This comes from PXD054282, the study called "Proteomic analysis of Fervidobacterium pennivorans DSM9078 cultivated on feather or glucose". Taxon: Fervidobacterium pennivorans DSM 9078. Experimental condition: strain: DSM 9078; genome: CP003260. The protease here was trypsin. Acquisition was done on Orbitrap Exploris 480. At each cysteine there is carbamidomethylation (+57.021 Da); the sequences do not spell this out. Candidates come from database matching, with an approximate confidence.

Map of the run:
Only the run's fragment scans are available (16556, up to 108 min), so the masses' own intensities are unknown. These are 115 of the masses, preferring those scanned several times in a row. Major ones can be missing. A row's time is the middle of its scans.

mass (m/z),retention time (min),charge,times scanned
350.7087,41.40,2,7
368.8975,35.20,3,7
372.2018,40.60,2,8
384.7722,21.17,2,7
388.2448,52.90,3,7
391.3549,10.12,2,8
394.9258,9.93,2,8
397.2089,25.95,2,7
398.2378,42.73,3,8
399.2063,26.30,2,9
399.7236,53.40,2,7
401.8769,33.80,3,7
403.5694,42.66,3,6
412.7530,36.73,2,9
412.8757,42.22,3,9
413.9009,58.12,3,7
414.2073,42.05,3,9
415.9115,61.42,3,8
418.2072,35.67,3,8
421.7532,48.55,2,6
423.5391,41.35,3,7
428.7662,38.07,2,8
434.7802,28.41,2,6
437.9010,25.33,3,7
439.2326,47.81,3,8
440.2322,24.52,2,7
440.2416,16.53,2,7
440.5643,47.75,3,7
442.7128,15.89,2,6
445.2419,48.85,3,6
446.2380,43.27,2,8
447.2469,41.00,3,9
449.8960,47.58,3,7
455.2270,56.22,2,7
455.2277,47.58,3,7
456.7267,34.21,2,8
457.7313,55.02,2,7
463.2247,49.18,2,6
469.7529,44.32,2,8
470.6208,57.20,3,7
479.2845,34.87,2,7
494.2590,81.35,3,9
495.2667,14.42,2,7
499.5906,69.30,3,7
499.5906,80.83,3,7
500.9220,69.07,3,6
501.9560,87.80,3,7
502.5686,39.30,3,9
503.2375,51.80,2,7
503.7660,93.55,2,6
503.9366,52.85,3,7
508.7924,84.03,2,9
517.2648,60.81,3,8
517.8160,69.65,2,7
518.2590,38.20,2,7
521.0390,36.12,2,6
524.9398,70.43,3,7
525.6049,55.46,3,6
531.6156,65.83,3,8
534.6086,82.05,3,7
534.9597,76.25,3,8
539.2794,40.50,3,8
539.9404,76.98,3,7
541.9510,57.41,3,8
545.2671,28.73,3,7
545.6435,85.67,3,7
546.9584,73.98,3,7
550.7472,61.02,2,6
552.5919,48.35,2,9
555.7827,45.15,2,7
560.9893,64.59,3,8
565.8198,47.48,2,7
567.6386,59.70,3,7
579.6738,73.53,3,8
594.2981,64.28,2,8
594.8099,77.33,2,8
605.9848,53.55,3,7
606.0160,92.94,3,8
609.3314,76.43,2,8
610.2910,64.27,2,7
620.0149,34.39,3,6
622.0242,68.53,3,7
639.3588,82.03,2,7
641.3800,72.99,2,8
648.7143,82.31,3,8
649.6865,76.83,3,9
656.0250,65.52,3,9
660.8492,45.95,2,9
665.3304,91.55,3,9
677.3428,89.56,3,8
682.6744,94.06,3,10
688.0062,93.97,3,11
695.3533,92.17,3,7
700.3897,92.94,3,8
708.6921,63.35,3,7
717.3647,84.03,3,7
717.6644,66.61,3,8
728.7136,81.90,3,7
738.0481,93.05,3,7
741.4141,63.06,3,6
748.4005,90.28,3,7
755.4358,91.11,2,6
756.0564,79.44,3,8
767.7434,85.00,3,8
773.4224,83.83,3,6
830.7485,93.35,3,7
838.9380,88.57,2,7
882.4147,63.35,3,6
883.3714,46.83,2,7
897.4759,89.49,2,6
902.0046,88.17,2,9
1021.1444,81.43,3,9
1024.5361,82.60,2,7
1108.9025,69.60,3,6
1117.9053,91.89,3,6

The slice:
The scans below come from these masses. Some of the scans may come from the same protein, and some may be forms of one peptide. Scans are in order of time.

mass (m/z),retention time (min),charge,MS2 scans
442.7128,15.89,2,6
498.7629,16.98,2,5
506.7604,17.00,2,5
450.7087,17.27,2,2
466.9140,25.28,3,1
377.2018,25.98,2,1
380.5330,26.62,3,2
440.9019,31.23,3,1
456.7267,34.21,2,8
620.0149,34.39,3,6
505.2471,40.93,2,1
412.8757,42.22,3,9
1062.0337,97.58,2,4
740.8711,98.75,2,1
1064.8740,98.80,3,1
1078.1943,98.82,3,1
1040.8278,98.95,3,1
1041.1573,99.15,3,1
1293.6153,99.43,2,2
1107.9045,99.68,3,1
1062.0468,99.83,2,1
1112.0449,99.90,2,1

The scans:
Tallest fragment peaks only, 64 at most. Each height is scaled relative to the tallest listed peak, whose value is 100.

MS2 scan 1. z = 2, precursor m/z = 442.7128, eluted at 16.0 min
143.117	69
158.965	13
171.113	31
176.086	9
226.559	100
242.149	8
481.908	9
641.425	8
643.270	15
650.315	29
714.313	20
Explained peaks: 643.270 -> y5, 714.313 -> y6 +A, 171.113 -> b2 +AV, 242.149 -> b3 +A, 650.315 -> y6-64, 143.117 -> a2
Candidate peptides: {"AVAYAM(+15.99)DK": "good"}
Protein: ABC-type dipeptide transport system, periplasmic component (Ferpe_1837, H9UEE5)

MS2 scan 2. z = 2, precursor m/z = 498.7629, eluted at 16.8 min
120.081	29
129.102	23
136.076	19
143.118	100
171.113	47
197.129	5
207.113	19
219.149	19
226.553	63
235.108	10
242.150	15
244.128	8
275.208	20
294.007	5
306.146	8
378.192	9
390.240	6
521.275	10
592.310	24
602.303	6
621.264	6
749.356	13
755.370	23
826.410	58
Relative to scan 1, the neutral mass is about 112.10 Da heavier. Recurring here: that scan's b2 and b3. Moved by the same mass: that scan's y5 to 755.370 (y6 here), y6 to 826.410 (y7 here).
Explained peaks: 275.208 -> y2 +KK, 521.275 -> y4 +MD, 592.310 -> y5 +A, 755.370 -> y6 +Y, 378.192 -> y6^2, 826.410 -> y7 +A, 171.113 -> b2 +AV, 242.150 -> b3 +A, 129.102 -> y1-18, 143.118 -> a2, 207.113 -> internal AY-28, 235.108 -> internal AY, 244.128 -> internal DK, 306.146 -> internal AYA, 136.076 -> imm(Y)
Candidate peptides: {"AVAYAMDKK": "firm"}
Protein: ABC-type dipeptide transport system, periplasmic component (Ferpe_1837, H9UEE5)

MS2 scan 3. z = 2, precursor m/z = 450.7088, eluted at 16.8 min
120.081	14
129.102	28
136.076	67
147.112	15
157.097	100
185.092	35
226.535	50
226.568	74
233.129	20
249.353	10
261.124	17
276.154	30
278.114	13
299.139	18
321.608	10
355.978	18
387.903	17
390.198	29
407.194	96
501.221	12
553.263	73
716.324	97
Explained peaks: 147.112 -> y1 +K, 276.154 -> y2 +E, 390.198 -> y3 +N, 553.263 -> y4 +Y, 716.324 -> y5 +Y, 407.194 -> y6^2 +P, 185.092 -> b2 +SP, 129.102 -> y1-18, 157.097 -> a2, 233.129 -> internal PY-28, 261.124 -> internal PY, 278.114 -> internal YN, 136.076 -> imm(Y)
Candidate peptides: {"SPYYNEK": "firm"}
Protein: ABC-type dipeptide transport system, periplasmic component (Ferpe_1837, H9UEE5)

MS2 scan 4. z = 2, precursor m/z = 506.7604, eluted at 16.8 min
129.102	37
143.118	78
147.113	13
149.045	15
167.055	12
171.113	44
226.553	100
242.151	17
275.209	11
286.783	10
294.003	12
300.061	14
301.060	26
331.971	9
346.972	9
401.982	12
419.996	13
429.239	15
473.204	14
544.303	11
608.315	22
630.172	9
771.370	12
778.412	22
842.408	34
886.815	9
Against scan 2, the neutral mass is about 16.00 Da heavier. Recurring here: that scan's b2, b3 and y2. Moved by the same mass: that scan's y6 to 771.370, y7 to 842.408.
Explained peaks: 147.113 -> y1 +K, 275.209 -> y2 +K, 771.370 -> y6, 842.408 -> y7 +A, 171.113 -> b2 +AV, 242.151 -> b3 +A, 129.102 -> y1-18, 778.412 -> y7-64, 143.118 -> a2
Candidate peptides: {"AVAYAM(+15.99)DKK": "firm"}
Protein: ABC-type dipeptide transport system, periplasmic component (Ferpe_1837, H9UEE5)

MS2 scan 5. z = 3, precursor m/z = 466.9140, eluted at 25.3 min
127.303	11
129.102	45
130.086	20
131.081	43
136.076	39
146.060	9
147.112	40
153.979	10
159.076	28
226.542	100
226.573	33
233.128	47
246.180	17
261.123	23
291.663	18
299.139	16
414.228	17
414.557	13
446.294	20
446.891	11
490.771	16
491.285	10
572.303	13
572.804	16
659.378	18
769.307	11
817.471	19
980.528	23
Explained peaks: 147.112 -> y1 +K, 246.180 -> y2 +V, 446.294 -> y4 +VT, 817.471 -> y7 +NEK, 980.528 -> y8 +Y, 490.771 -> y8^2, 572.303 -> y9^2 +Y, 159.076 -> b2 +AS, 129.102 -> y1-18, 130.086 -> y1-17, 131.081 -> a2, 233.128 -> internal PY-28, 261.123 -> internal PY, 136.076 -> imm(Y), 572.804 -> y9^2+i
Candidate peptides: {"ASPYYNEKVTVK": "firm"}
Protein: ABC-type dipeptide transport system, periplasmic component (Ferpe_1837, H9UEE5)

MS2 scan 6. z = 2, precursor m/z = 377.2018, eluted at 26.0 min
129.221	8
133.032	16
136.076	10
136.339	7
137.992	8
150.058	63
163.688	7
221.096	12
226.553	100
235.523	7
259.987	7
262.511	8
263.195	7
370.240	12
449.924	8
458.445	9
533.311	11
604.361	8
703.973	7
Explained peaks: 150.058 -> y1 +M, 221.096 -> y2 +A, 370.240 -> b4, 533.311 -> b5 +Y, 136.076 -> imm(Y)
Candidate peptides: {"KAVAYAM": "good"}
Protein: ABC-type dipeptide transport system, periplasmic component (Ferpe_1837, H9UEE5)

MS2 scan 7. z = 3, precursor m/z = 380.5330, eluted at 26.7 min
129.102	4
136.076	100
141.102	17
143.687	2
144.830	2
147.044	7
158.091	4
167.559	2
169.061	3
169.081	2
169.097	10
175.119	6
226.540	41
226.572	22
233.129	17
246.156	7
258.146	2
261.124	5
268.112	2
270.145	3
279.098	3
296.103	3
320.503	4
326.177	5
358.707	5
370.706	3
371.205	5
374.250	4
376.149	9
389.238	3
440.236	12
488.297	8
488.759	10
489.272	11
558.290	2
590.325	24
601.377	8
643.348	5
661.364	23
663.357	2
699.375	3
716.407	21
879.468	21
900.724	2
Explained peaks: 175.119 -> y1 +R, 246.156 -> y2 +A, 374.250 -> y3 +K, 488.297 -> y4 +N, 601.377 -> y5 +L, 716.407 -> y6 +D, 358.707 -> y6^2, 879.468 -> y7 +Y, 440.236 -> y7^2, 488.759 -> y8^2 +P, 326.177 -> y8^3, 261.124 -> b2 +YP, 158.091 -> y1-17, 699.375 -> y6-17, 233.129 -> a2, 279.098 -> internal YD, 376.149 -> internal PYD, 136.076 -> imm(Y)
Candidate peptides: {"YPYDLNKAR": "firm"}
Protein: ABC-type dipeptide transport system, periplasmic component (Ferpe_1837, H9UEE5)

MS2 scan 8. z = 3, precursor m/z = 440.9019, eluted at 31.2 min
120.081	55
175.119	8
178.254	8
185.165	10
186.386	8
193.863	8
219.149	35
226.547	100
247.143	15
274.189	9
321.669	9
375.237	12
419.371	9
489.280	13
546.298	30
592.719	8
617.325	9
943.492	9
Explained peaks: 175.119 -> y1 +R, 274.189 -> y2 +V, 375.237 -> y3 +T, 546.298 -> y5 +GN, 617.325 -> y6 +A, 247.143 -> b2 +FV, 489.280 -> b4 +IE, 219.149 -> a2, 120.081 -> imm(F)
Candidate peptides: {"FVIETNAGNTVR": "firm"}
Protein: ABC-type dipeptide transport system, periplasmic component (Ferpe_1837, H9UEE5)

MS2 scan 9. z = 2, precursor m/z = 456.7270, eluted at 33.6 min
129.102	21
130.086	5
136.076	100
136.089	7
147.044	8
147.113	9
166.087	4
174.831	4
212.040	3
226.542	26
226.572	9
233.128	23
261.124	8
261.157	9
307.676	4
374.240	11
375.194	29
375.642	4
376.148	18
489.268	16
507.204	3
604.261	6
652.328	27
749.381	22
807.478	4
Compared with scan 7, the neutral mass is about 227.14 Da lighter. Recurring here: that scan's b2. Moved by the same mass: that scan's y3 to 147.113 (y1 here), y4 to 261.157 (y2 here), y5 to 374.240 (y3 here), y6 to 489.268 (y4 here), y7 to 652.328 (y5 here).
Explained peaks: 147.113 -> y1 +K, 261.157 -> y2 +N, 374.240 -> y3 +L, 489.268 -> y4 +D, 652.328 -> y5 +Y, 749.381 -> y6 +P, 375.194 -> y6^2, 261.124 -> b2 +YP, 129.102 -> y1-18, 130.086 -> y1-17, 233.128 -> a2, 376.148 -> internal PYD, 136.076 -> imm(Y)
Candidate peptides: {"YPYDLNK": "firm"}
Protein: ABC-type dipeptide transport system, periplasmic component (Ferpe_1837, H9UEE5)

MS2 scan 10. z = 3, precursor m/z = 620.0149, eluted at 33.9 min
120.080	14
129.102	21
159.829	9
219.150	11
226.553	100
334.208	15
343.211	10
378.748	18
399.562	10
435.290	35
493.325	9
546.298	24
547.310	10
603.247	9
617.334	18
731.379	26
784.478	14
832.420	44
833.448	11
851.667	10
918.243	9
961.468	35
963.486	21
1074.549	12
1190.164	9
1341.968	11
Against scan 8, the neutral mass is about 537.34 Da heavier. The peaks in common include scan 8's y5 and y6. Moved by the same mass: that scan's b2 to 784.478 (b7 here).
Explained peaks: 546.298 -> y5, 617.334 -> y6 +A, 731.379 -> y7 +N, 832.420 -> y8 +T, 961.468 -> y9 +E, 1074.549 -> y10 +I, 343.211 -> b6^2, 784.478 -> b7 +V, 334.208 -> b6-18^2, 833.448 -> b16-18^2, 120.080 -> imm(F)
Candidate peptides: {"GRPVKFVIETNAGNTVR": "good"}
Protein: ABC-type dipeptide transport system, periplasmic component (Ferpe_1837, H9UEE5)

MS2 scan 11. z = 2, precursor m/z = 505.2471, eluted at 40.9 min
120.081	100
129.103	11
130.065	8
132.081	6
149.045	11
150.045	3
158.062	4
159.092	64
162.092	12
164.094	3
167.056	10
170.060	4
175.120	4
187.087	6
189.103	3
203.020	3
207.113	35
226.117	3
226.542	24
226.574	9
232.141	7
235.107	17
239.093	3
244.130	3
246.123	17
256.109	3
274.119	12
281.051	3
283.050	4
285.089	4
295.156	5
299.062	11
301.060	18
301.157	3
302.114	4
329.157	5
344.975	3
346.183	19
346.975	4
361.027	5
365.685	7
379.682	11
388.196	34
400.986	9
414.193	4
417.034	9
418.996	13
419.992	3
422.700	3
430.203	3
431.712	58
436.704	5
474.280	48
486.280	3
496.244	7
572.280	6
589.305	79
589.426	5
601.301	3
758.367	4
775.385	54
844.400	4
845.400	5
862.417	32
Explained peaks: 175.120 -> y1 +R, 232.141 -> y2 +G, 346.183 -> y3 +N, 474.280 -> y4 +K, 589.305 -> y5 +D, 295.156 -> y5^2, 775.385 -> y6 +W, 388.196 -> y6^2, 862.417 -> y7 +S, 431.712 -> y7^2, 235.107 -> b2 +FS, 329.157 -> y3-17, 572.280 -> y5-17, 379.682 -> y6-17^2, 844.400 -> y7-18, 207.113 -> a2, 496.244 -> precursor-18^2, 244.130 -> internal DK, 246.123 -> internal SW-28, 256.109 -> internal SW-18, 274.119 -> internal SW, 302.114 -> internal WD, 120.081 -> imm(F), 159.092 -> imm(W)
Candidate peptides: {"FSWDKNGR": "firm"}
Protein: ABC-type dipeptide transport system, periplasmic component (Ferpe_1837, H9UEE5)

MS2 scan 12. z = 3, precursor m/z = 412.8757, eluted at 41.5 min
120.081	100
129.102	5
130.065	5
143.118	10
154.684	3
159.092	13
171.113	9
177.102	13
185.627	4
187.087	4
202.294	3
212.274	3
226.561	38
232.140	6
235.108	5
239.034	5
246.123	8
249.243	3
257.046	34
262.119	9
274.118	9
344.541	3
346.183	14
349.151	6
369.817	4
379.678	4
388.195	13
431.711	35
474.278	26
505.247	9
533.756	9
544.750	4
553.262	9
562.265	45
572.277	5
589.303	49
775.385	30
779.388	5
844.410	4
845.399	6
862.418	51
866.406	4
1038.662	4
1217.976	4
Compared with scan 11, the neutral mass is about 227.13 Da heavier. The peaks in common include scan 11's y2, y3, y4, y5, y6, y6^2, y7 and y7^2.
Explained peaks: 232.140 -> y2 +GR, 346.183 -> y3 +N, 474.278 -> y4 +K, 589.303 -> y5 +D, 775.385 -> y6 +W, 388.195 -> y6^2, 862.418 -> y7 +S, 431.711 -> y7^2, 505.247 -> y8^2 +F, 533.756 -> y9^2 +G, 562.265 -> y10^2 +G, 171.113 -> b2 +LG, 572.277 -> y5-17, 379.678 -> y6-17^2, 844.410 -> y7-18, 553.262 -> y10-18^2, 143.118 -> a2, 235.108 -> internal FS, 246.123 -> internal SW-28, 262.119 -> internal GGF, 274.118 -> internal SW, 349.151 -> internal GGFS, 120.081 -> imm(F), 159.092 -> imm(W)
Candidate peptides: {"LGGFSWDKNGR": "firm"}
Protein: ABC-type dipeptide transport system, periplasmic component (Ferpe_1837, H9UEE5)

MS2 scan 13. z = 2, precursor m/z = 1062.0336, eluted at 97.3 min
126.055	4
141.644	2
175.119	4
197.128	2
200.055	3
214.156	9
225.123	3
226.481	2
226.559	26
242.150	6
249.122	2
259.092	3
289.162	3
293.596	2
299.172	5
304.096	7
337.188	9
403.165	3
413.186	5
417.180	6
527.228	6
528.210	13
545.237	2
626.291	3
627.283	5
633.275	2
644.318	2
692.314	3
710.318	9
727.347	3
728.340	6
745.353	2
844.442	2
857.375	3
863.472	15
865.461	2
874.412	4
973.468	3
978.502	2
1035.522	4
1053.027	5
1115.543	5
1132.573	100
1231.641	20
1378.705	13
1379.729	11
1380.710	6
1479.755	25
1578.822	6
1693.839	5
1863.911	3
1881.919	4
Explained peaks: 175.119 -> y1 +R, 289.162 -> y2 +N, 863.472 -> y7, 978.502 -> y8 +D, 1035.522 -> y9 +G, 1132.573 -> y10 +P, 1231.641 -> y11 +V, 1378.705 -> y12 +F, 1479.755 -> y13 +T, 1578.822 -> y14 +V, 1693.839 -> y15 +D, 1881.919 -> y17 +GM, 242.150 -> b2 +QL, 299.172 -> b3 +G, 545.237 -> b5 +MD, 745.353 -> b7 +VT, 1115.543 -> y10-17, 1863.911 -> y17-18, 225.123 -> b2-17, 413.186 -> b4-17, 527.228 -> b5-18, 528.210 -> b5-17, 626.291 -> b6-18, 627.283 -> b6-17, 727.347 -> b7-18, 874.412 -> b8-18, 973.468 -> b9-18, 214.156 -> a2, 1053.027 -> precursor-18^2, 197.128 -> internal VP, 249.122 -> internal TF, 304.096 -> internal GMD, 403.165 -> internal GMDV, 417.180 -> internal LGMD
Candidate peptides: {"QLGMDVTFVPGDFNTLVNR": "firm"}
Protein: ABC-type dipeptide transport system, periplasmic component (Ferpe_1837, H9UEE5)

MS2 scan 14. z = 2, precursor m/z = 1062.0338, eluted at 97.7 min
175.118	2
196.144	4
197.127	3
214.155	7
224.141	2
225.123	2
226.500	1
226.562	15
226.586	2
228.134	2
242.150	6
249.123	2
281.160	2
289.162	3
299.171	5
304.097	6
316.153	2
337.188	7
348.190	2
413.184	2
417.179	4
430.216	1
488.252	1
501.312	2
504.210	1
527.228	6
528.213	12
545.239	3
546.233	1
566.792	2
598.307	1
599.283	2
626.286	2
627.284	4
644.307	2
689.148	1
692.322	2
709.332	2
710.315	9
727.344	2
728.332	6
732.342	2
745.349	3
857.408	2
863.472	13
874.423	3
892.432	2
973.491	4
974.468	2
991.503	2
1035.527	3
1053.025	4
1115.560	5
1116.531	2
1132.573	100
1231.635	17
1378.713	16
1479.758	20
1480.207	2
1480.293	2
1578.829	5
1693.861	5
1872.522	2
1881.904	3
The same precursor as scan 13 and at about the same time. The peaks in common include scan 13's y9, y10, y11, y12, y13, y14, y15 and y17.
Explained peaks: 175.118 -> y1 +R, 289.162 -> y2 +N, 501.312 -> y4 +LV, 863.472 -> y7 +FNT, 1035.527 -> y9 +GD, 1132.573 -> y10 +P, 566.792 -> y10^2, 1231.635 -> y11 +V, 1378.713 -> y12 +F, 1479.758 -> y13 +T, 1578.829 -> y14 +V, 1693.861 -> y15 +D, 1881.904 -> y17 +GM, 242.150 -> b2 +QL, 299.171 -> b3 +G, 430.216 -> b4 +M, 545.239 -> b5 +D, 644.307 -> b6 +V, 745.349 -> b7 +T, 892.432 -> b8 +F, 991.503 -> b9 +V, 1115.560 -> y10-17, 224.141 -> b2-18, 225.123 -> b2-17, 281.160 -> b3-18, 413.184 -> b4-17, 527.228 -> b5-18, 528.213 -> b5-17, 627.284 -> b6-17, 727.344 -> b7-18, 728.332 -> b7-17, 874.423 -> b8-18, 973.491 -> b9-18, 974.468 -> b9-17, 214.155 -> a2, 1053.025 -> precursor-18^2, 197.127 -> internal VP, 249.123 -> internal TF, 304.097 -> internal GMD, 316.153 -> internal DVT, 348.190 -> internal VTF, 417.179 -> internal LGMD
Candidate peptides: {"QLGMDVTFVPGDFNTLVNR": "firm"}
Protein: ABC-type dipeptide transport system, periplasmic component (Ferpe_1837, H9UEE5)

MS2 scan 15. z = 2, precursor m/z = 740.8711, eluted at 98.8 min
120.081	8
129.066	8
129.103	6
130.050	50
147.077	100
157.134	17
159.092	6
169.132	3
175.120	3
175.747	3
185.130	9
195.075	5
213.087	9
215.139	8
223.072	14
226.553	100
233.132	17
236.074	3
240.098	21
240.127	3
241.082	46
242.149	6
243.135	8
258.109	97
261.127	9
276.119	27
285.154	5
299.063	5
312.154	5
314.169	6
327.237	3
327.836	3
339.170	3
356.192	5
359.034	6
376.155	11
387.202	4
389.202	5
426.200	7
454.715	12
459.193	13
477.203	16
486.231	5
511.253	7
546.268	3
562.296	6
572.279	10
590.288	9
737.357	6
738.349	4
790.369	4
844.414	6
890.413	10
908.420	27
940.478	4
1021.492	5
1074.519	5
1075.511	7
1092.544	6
Explained peaks: 147.077 -> y1 +Q, 276.119 -> y2 +E, 389.202 -> y3 +I, 261.127 -> b2 +M(+15.99)I, 376.155 -> b3 +D, 477.203 -> b4 +T, 590.288 -> b5 +L, 737.357 -> b6 +F, 908.420 -> b8 +NG, 1021.492 -> b9 +L, 1092.544 -> b10 +A, 129.066 -> y1-18, 130.050 -> y1-17, 258.109 -> y2-18, 312.154 -> b3-64, 459.193 -> b4-18, 572.279 -> b5-18, 890.413 -> b8-18, 1074.519 -> b10-18, 1075.511 -> b10-17, 233.132 -> a2, 157.134 -> internal LA-28, 185.130 -> internal LA, 215.139 -> internal TL, 242.149 -> internal GLA, 243.135 -> internal IE, 285.154 -> internal NGL, 314.169 -> internal AIE, 356.192 -> internal NGLA, 120.081 -> imm(F)
Candidate peptides: {"M(+15.99)IDTLFNGLAIEQ": "firm"}
Protein: ABC-type dipeptide transport system, periplasmic component (Ferpe_1837, H9UEE5)

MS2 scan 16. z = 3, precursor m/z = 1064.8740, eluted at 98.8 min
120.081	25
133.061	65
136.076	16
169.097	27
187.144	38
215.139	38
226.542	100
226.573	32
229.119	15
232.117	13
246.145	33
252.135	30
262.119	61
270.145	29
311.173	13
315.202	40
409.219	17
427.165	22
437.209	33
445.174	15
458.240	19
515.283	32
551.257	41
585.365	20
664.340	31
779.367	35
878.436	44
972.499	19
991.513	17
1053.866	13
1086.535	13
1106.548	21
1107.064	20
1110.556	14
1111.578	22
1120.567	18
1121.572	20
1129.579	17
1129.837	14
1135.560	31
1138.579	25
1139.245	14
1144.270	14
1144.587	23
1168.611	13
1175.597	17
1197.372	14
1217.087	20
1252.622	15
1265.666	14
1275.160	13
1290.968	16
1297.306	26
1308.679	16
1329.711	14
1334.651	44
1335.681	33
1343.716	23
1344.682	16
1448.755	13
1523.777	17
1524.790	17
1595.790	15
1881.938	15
Explained peaks: 315.202 -> y3 +PAK, 972.499 -> y8, 1086.535 -> y9 +N, 1334.651 -> y11 +TF, 1106.548 -> y19^2, 262.119 -> b2 +FN, 458.240 -> b4-18, 120.081 -> imm(F), 136.076 -> imm(Y)
Candidate peptides: {"FNITVLAYGPAYGTQFITFNWNNKDPAK with an M+2 precursor": "tentative"}
Protein: ABC-type dipeptide transport system, periplasmic component (Ferpe_1837, H9UEE5), if the peptide is right

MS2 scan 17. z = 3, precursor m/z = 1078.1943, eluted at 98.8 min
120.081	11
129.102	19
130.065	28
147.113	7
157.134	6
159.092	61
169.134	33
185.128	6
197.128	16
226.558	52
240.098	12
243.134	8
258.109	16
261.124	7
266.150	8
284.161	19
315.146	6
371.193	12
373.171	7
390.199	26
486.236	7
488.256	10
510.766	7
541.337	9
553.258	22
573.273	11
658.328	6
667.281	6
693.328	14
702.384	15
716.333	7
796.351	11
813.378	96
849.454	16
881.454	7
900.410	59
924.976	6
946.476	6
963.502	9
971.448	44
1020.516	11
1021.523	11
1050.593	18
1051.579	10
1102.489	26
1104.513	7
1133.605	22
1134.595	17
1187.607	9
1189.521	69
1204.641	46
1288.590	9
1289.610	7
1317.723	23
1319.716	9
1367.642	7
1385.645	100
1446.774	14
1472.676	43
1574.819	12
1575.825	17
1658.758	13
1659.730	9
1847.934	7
Compared with scan 3, the neutral mass is about 2332.16 Da heavier. Recurring here: that scan's y1, y3, y4 and y5.
Explained peaks: 147.113 -> y1 +K, 390.199 -> y3 +NE, 553.258 -> y4 +Y, 716.333 -> y5 +Y, 813.378 -> y6 +P, 900.410 -> y7 +S, 971.448 -> y8 +A, 1102.489 -> y9 +M, 1189.521 -> y10 +S, 1288.590 -> y11 +V, 1385.645 -> y12 +P, 693.328 -> y12^2, 1472.676 -> y13 +S, 1658.758 -> y14 +W, 488.256 -> b4, 702.384 -> b6 +TL, 849.454 -> b7 +F, 963.502 -> b8 +N, 1020.516 -> b9 +G, 510.766 -> b9^2, 1133.605 -> b10 +L, 1204.641 -> b11 +A, 1317.723 -> b12 +I, 1446.774 -> b13 +E, 1574.819 -> b14 +Q, 1847.934 -> b16 +WS, 129.102 -> y1-18, 373.171 -> y3-17, 796.351 -> y6-17, 1367.642 -> y12-18, 946.476 -> b8-17, 1187.607 -> b11-17, 157.134 -> internal LA-28, 169.134 -> internal PV-28, 185.128 -> internal LA, 197.128 -> internal PV, 240.098 -> internal EQ-18, 243.134 -> internal IE, 258.109 -> internal EQ, 261.124 -> internal PY, 266.150 -> internal SPV-18, 284.161 -> internal SPV, 315.146 -> internal QW, 371.193 -> internal IEQ, 486.236 -> internal PVSMA, 573.273 -> internal PVSMAS, 120.081 -> imm(F), 159.092 -> imm(W), 1021.523 -> b9+i, 1575.825 -> b14+i
Candidate peptides: {"KMIDTLFNGLAIEQWSPVSMASPYYNEK": "firm"}
Protein: ABC-type dipeptide transport system, periplasmic component (Ferpe_1837, H9UEE5)

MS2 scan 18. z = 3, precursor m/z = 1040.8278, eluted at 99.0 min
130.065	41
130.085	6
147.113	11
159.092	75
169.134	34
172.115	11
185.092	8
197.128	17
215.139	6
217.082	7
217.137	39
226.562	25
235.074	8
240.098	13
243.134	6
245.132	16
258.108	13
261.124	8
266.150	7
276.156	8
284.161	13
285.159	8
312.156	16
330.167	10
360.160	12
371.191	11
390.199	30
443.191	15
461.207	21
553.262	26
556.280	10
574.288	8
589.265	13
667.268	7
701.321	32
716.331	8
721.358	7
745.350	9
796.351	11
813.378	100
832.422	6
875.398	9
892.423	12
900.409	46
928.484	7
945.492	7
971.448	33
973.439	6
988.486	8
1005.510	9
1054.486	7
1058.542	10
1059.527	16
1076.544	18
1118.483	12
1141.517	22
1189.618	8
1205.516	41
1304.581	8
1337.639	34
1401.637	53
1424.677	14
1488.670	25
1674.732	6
Compared with scan 17, this peptide measures about 112.10 Da lighter. The peaks in common include that scan's y1, y3, y4, y5, y6, y7 and y8.
Explained peaks: 147.113 -> y1 +K, 276.156 -> y2 +E, 390.199 -> y3 +N, 553.262 -> y4 +Y, 716.331 -> y5 +Y, 813.378 -> y6 +P, 900.409 -> y7 +S, 971.448 -> y8 +A, 1118.483 -> y9 +M(+15.99), 1205.516 -> y10 +S, 1304.581 -> y11 +V, 1401.637 -> y12 +P, 701.321 -> y12^2, 1488.670 -> y13 +S, 245.132 -> b2 +MI, 360.160 -> b3 +D, 461.207 -> b4 +T, 574.288 -> b5 +L, 721.358 -> b6 +F, 892.423 -> b8 +NG, 1005.510 -> b9 +L, 1076.544 -> b10 +A, 130.085 -> y1-17, 796.351 -> y6-17, 1054.486 -> y9-64, 1141.517 -> y10-64, 1337.639 -> y12-64, 1424.677 -> y13-64, 556.280 -> b5-18, 875.398 -> b8-17, 988.486 -> b9-17, 1058.542 -> b10-18, 1059.527 -> b10-17, 217.137 -> a2, 169.134 -> internal PV-28, 185.092 -> internal SP, 197.128 -> internal PV, 215.139 -> internal TL, 217.082 -> internal DT, 235.074 -> internal SM(+15.99), 240.098 -> internal EQ-18, 243.134 -> internal IE, 258.108 -> internal EQ, 261.124 -> internal PY, 266.150 -> internal SPV-18, 284.161 -> internal SPV, 312.156 -> internal IDT-18, 330.167 -> internal IDT, 371.191 -> internal IEQ, 589.265 -> internal PVSM(+15.99)AS, 667.268 -> internal PYYNE, 159.092 -> imm(W)
Candidate peptides: {"MIDTLFNGLAIEQWSPVSM(+15.99)ASPYYNEK": "firm"}
Protein: ABC-type dipeptide transport system, periplasmic component (Ferpe_1837, H9UEE5)

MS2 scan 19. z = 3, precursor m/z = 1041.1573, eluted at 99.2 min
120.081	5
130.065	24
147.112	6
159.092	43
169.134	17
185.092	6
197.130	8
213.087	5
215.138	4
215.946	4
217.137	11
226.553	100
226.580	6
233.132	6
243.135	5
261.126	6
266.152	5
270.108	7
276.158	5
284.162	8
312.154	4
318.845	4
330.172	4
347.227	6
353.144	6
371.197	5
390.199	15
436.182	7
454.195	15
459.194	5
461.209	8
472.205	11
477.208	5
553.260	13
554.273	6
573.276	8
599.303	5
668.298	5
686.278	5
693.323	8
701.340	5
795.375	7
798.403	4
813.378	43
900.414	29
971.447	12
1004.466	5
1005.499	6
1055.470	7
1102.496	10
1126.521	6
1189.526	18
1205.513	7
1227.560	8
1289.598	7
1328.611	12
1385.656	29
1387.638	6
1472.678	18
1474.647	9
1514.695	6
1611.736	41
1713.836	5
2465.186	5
Against scan 18, this peptide measures about 0.99 Da heavier. Shared peaks include scan 18's y1, y2, y3, y4, y6, y7 and y8.
Explained peaks: 147.112 -> y1 +K, 276.158 -> y2 +E, 390.199 -> y3 +N, 553.260 -> y4 +Y, 813.378 -> y6 +PY, 900.414 -> y7 +S, 971.447 -> y8 +A, 1102.496 -> y9 +M, 1189.526 -> y10 +S, 1385.656 -> y12 +PV, 693.323 -> y12^2, 1472.678 -> y13 +S, 261.126 -> b2 +M(+15.99)I, 477.208 -> b4 +DT, 795.375 -> y6-18, 1126.521 -> y20-18^2, 197.130 -> b2-64, 312.154 -> b3-64, 459.194 -> b4-18, 1004.466 -> b9-18, 233.132 -> a2, 185.092 -> internal SP, 215.138 -> internal TL, 243.135 -> internal IE, 266.152 -> internal SPV-18, 284.162 -> internal SPV, 371.197 -> internal IEQ, 573.276 -> internal PVSMAS, 120.081 -> imm(F), 159.092 -> imm(W)
Candidate peptides: {"M(+15.99)IDTLFN(+0.98)GLAIEQWSPVSMASPYYNEK": "good"}
Protein: ABC-type dipeptide transport system, periplasmic component (Ferpe_1837, H9UEE5)

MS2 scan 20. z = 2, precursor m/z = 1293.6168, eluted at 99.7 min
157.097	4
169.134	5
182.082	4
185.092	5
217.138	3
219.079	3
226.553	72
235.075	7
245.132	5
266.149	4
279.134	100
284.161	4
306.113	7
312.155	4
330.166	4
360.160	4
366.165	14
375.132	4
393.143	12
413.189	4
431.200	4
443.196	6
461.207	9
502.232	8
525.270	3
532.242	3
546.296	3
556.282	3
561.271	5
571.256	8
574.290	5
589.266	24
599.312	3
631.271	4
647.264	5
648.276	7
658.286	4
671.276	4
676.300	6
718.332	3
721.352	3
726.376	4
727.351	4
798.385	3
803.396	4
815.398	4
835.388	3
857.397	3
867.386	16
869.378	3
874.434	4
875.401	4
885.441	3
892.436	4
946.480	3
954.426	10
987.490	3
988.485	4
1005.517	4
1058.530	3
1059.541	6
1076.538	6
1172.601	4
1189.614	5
Relative to scan 18, this peptide measures about 534.24 Da lighter. Recurring here: that scan's b2, b3, b4, b5, b6, b8, b9 and b10. Moved by the same mass: that scan's y5 to 182.082 (y1 here), y6 to 279.134 (y2 here), y7 to 366.165 (y3 here), y10 to 671.276 (y6 here), y12 to 867.386 (y8 here).
Explained peaks: 182.082 -> y1 +Y, 279.134 -> y2 +P, 366.165 -> y3 +S, 671.276 -> y6 +SM(+15.99)A, 867.386 -> y8 +PV, 954.426 -> y9 +S, 245.132 -> b2 +MI, 360.160 -> b3 +D, 461.207 -> b4 +T, 574.290 -> b5 +L, 721.352 -> b6 +F, 835.388 -> b7 +N, 892.436 -> b8 +G, 1005.517 -> b9 +L, 1076.538 -> b10 +A, 1189.614 -> b11 +I, 803.396 -> y8-64, 443.196 -> b4-18, 556.282 -> b5-18, 875.401 -> b8-17, 987.490 -> b9-18, 988.485 -> b9-17, 1058.530 -> b10-18, 1172.601 -> b11-17, 217.138 -> a2, 546.296 -> a5, 157.097 -> internal SP-28, 185.092 -> internal SP, 219.079 -> internal M(+15.99)A, 235.075 -> internal SM(+15.99), 266.149 -> internal SPV-18, 284.161 -> internal SPV, 306.113 -> internal SM(+15.99)A, 312.155 -> internal IDT-18, 330.166 -> internal IDT, 393.143 -> internal SM(+15.99)AS, 502.232 -> internal PVSM(+15.99)A, 589.266 -> internal PVSM(+15.99)AS
Candidate peptides: {"MIDTLFNGLAIEQWSPVSM(+15.99)ASPY": "firm"}
Protein: ABC-type dipeptide transport system, periplasmic component (Ferpe_1837, H9UEE5)

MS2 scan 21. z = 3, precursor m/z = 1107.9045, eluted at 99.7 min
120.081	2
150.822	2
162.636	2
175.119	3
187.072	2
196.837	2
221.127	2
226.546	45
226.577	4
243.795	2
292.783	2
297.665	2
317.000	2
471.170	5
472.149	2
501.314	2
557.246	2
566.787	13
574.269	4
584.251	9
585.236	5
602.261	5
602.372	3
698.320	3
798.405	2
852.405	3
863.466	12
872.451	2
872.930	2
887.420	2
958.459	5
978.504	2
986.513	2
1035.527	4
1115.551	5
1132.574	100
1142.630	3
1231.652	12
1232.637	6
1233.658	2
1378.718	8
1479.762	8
Relative to scan 14, the neutral mass is about 1198.64 Da heavier. Shared peaks include scan 14's y4, y7, y9, y10, y10^2, y11, y12 and y13.
Explained peaks: 175.119 -> y1 +R, 501.314 -> y4 +LVN, 602.372 -> y5 +T, 863.466 -> y7 +FN, 978.504 -> y8 +D, 1035.527 -> y9 +G, 1132.574 -> y10 +P, 566.787 -> y10^2, 1231.652 -> y11 +V, 1378.718 -> y12 +F, 1479.762 -> y13 +T, 187.072 -> b2 +EG, 602.261 -> b6, 887.420 -> b9 +ITA, 958.459 -> b10 +A, 872.451 -> b17^2, 1115.551 -> y10-17, 471.170 -> b5-18, 472.149 -> b5-17, 584.251 -> b6-18, 585.236 -> b6-17, 698.320 -> b7-17, 574.269 -> a6, 120.081 -> imm(F)
Candidate peptides: {"EGMGNIITAALKQLGMDVTFVPGDFNTLVNR": "firm"}
Protein: ABC-type dipeptide transport system, periplasmic component (Ferpe_1837, H9UEE5)

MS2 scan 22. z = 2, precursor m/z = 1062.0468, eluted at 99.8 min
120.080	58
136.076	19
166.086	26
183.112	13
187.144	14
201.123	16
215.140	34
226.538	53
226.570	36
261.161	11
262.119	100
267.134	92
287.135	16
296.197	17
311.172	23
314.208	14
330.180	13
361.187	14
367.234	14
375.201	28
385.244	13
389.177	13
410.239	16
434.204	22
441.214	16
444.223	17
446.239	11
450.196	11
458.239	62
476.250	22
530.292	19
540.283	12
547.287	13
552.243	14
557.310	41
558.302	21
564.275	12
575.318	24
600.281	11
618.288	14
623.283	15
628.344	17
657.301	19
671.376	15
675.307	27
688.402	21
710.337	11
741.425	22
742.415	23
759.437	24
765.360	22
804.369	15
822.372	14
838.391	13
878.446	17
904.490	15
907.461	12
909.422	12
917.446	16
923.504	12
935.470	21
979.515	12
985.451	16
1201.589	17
Explained peaks: 166.086 -> y1 +F, 267.134 -> y2 +T, 1201.589 -> y11, 262.119 -> b2 +FN, 375.201 -> b3 +I, 476.250 -> b4 +T, 575.318 -> b5 +V, 688.402 -> b6 +L, 759.437 -> b7 +A, 979.515 -> b9 +YG, 458.239 -> b4-18, 557.310 -> b5-18, 671.376 -> b6-17, 741.425 -> b7-18, 742.415 -> b7-17, 904.490 -> b8-18, 183.112 -> internal TV-18, 187.144 -> internal IT-28, 201.123 -> internal TV, 215.140 -> internal IT, 261.161 -> internal FI, 287.135 -> internal GTQ, 296.197 -> internal ITV-18, 314.208 -> internal ITV, 385.244 -> internal TVLA, 434.204 -> internal GTQF, 450.196 -> internal YGTQ, 618.288 -> internal PAYGTQ, 120.080 -> imm(F), 136.076 -> imm(Y)
Candidate peptides: {"FNITVLAYGPAYGTQFITF": "firm"}
Protein: ABC-type dipeptide transport system, periplasmic component (Ferpe_1837, H9UEE5)

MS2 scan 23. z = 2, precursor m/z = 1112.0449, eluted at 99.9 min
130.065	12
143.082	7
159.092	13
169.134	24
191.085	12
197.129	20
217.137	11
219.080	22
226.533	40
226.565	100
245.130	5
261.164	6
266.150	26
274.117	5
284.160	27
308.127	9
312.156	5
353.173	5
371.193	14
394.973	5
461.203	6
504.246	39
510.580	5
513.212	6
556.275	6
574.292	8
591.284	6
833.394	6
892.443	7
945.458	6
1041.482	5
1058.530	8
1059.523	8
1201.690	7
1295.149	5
Relative to scan 20, this peptide measures about 363.14 Da lighter. Shared peaks include that scan's b2, b4 and b5. Moved by the same mass: that scan's y6 to 308.127 (y3 here), y8 to 504.246 (y5 here), y9 to 591.284 (y6 here).
Explained peaks: 308.127 -> y3 +SMA, 504.246 -> y5 +PV, 591.284 -> y6 +S, 245.130 -> b2 +MI, 461.203 -> b4 +DT, 574.292 -> b5 +L, 556.275 -> b5-18, 1058.530 -> b10-18, 1059.523 -> b10-17, 217.137 -> a2, 266.150 -> internal SPV-18, 284.160 -> internal SPV, 371.193 -> internal IEQ, 159.092 -> imm(W)
Candidate peptides: {"MIDTLFNGLAIEQWSPVSMA": "good"}
Protein: ABC-type dipeptide transport system, periplasmic component (Ferpe_1837, H9UEE5)

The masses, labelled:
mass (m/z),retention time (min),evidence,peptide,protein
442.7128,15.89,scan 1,AVAYAM(+15.99)DK,"ABC-type dipeptide transport system, periplasmic component (H9UEE5)"
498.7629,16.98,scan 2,AVAYAMDKK,"ABC-type dipeptide transport system, periplasmic component (H9UEE5)"
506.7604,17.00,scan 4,AVAYAM(+15.99)DKK,"ABC-type dipeptide transport system, periplasmic component (H9UEE5)"
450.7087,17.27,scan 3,SPYYNEK,"ABC-type dipeptide transport system, periplasmic component (H9UEE5)"
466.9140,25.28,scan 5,ASPYYNEKVTVK,"ABC-type dipeptide transport system, periplasmic component (H9UEE5)"
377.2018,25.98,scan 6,KAVAYAM,"ABC-type dipeptide transport system, periplasmic component (H9UEE5)"
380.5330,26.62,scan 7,YPYDLNKAR,"ABC-type dipeptide transport system, periplasmic component (H9UEE5)"
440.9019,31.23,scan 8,FVIETNAGNTVR,"ABC-type dipeptide transport system, periplasmic component (H9UEE5)"
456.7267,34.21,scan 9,YPYDLNK,"ABC-type dipeptide transport system, periplasmic component (H9UEE5)"
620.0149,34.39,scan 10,GRPVKFVIETNAGNTVR,"ABC-type dipeptide transport system, periplasmic component (H9UEE5)"
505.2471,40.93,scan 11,FSWDKNGR,"ABC-type dipeptide transport system, periplasmic component (H9UEE5)"
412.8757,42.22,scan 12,LGGFSWDKNGR,"ABC-type dipeptide transport system, periplasmic component (H9UEE5)"
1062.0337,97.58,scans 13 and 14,QLGMDVTFVPGDFNTLVNR,"ABC-type dipeptide transport system, periplasmic component (H9UEE5)"
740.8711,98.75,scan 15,M(+15.99)IDTLFNGLAIEQ,"ABC-type dipeptide transport system, periplasmic component (H9UEE5)"
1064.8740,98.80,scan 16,FNITVLAYGPAYGTQFITFNWNNKDPAK with an M+2 precursor (uncertain),"ABC-type dipeptide transport system, periplasmic component (H9UEE5), if the peptide is right"
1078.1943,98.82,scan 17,KMIDTLFNGLAIEQWSPVSMASPYYNEK,"ABC-type dipeptide transport system, periplasmic component (H9UEE5)"
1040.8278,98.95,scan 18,MIDTLFNGLAIEQWSPVSM(+15.99)ASPYYNEK,"ABC-type dipeptide transport system, periplasmic component (H9UEE5)"
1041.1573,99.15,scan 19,M(+15.99)IDTLFN(+0.98)GLAIEQWSPVSMASPYYNEK,"ABC-type dipeptide transport system, periplasmic component (H9UEE5)"
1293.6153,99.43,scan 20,MIDTLFNGLAIEQWSPVSM(+15.99)ASPY,"ABC-type dipeptide transport system, periplasmic component (H9UEE5)"
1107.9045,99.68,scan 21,EGMGNIITAALKQLGMDVTFVPGDFNTLVNR,"ABC-type dipeptide transport system, periplasmic component (H9UEE5)"
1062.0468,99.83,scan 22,FNITVLAYGPAYGTQFITF,"ABC-type dipeptide transport system, periplasmic component (H9UEE5)"
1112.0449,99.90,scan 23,MIDTLFNGLAIEQWSPVSMA,"ABC-type dipeptide transport system, periplasmic component (H9UEE5)"

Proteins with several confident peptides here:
- Scans 1, 2, 3, 4, 5, 6, 7, 8, 9, 10, 11, 12, 13, 14, 15, 17, 18, 19, 20, 21, 22 and 23: 19 peptides of ABC-type dipeptide transport system, periplasmic component (Ferpe_1837, H9UEE5). These scans cover residues 290-308, 328-378, 383-393 and 399-446 of its 577 residues. Scan 16 may belong here too.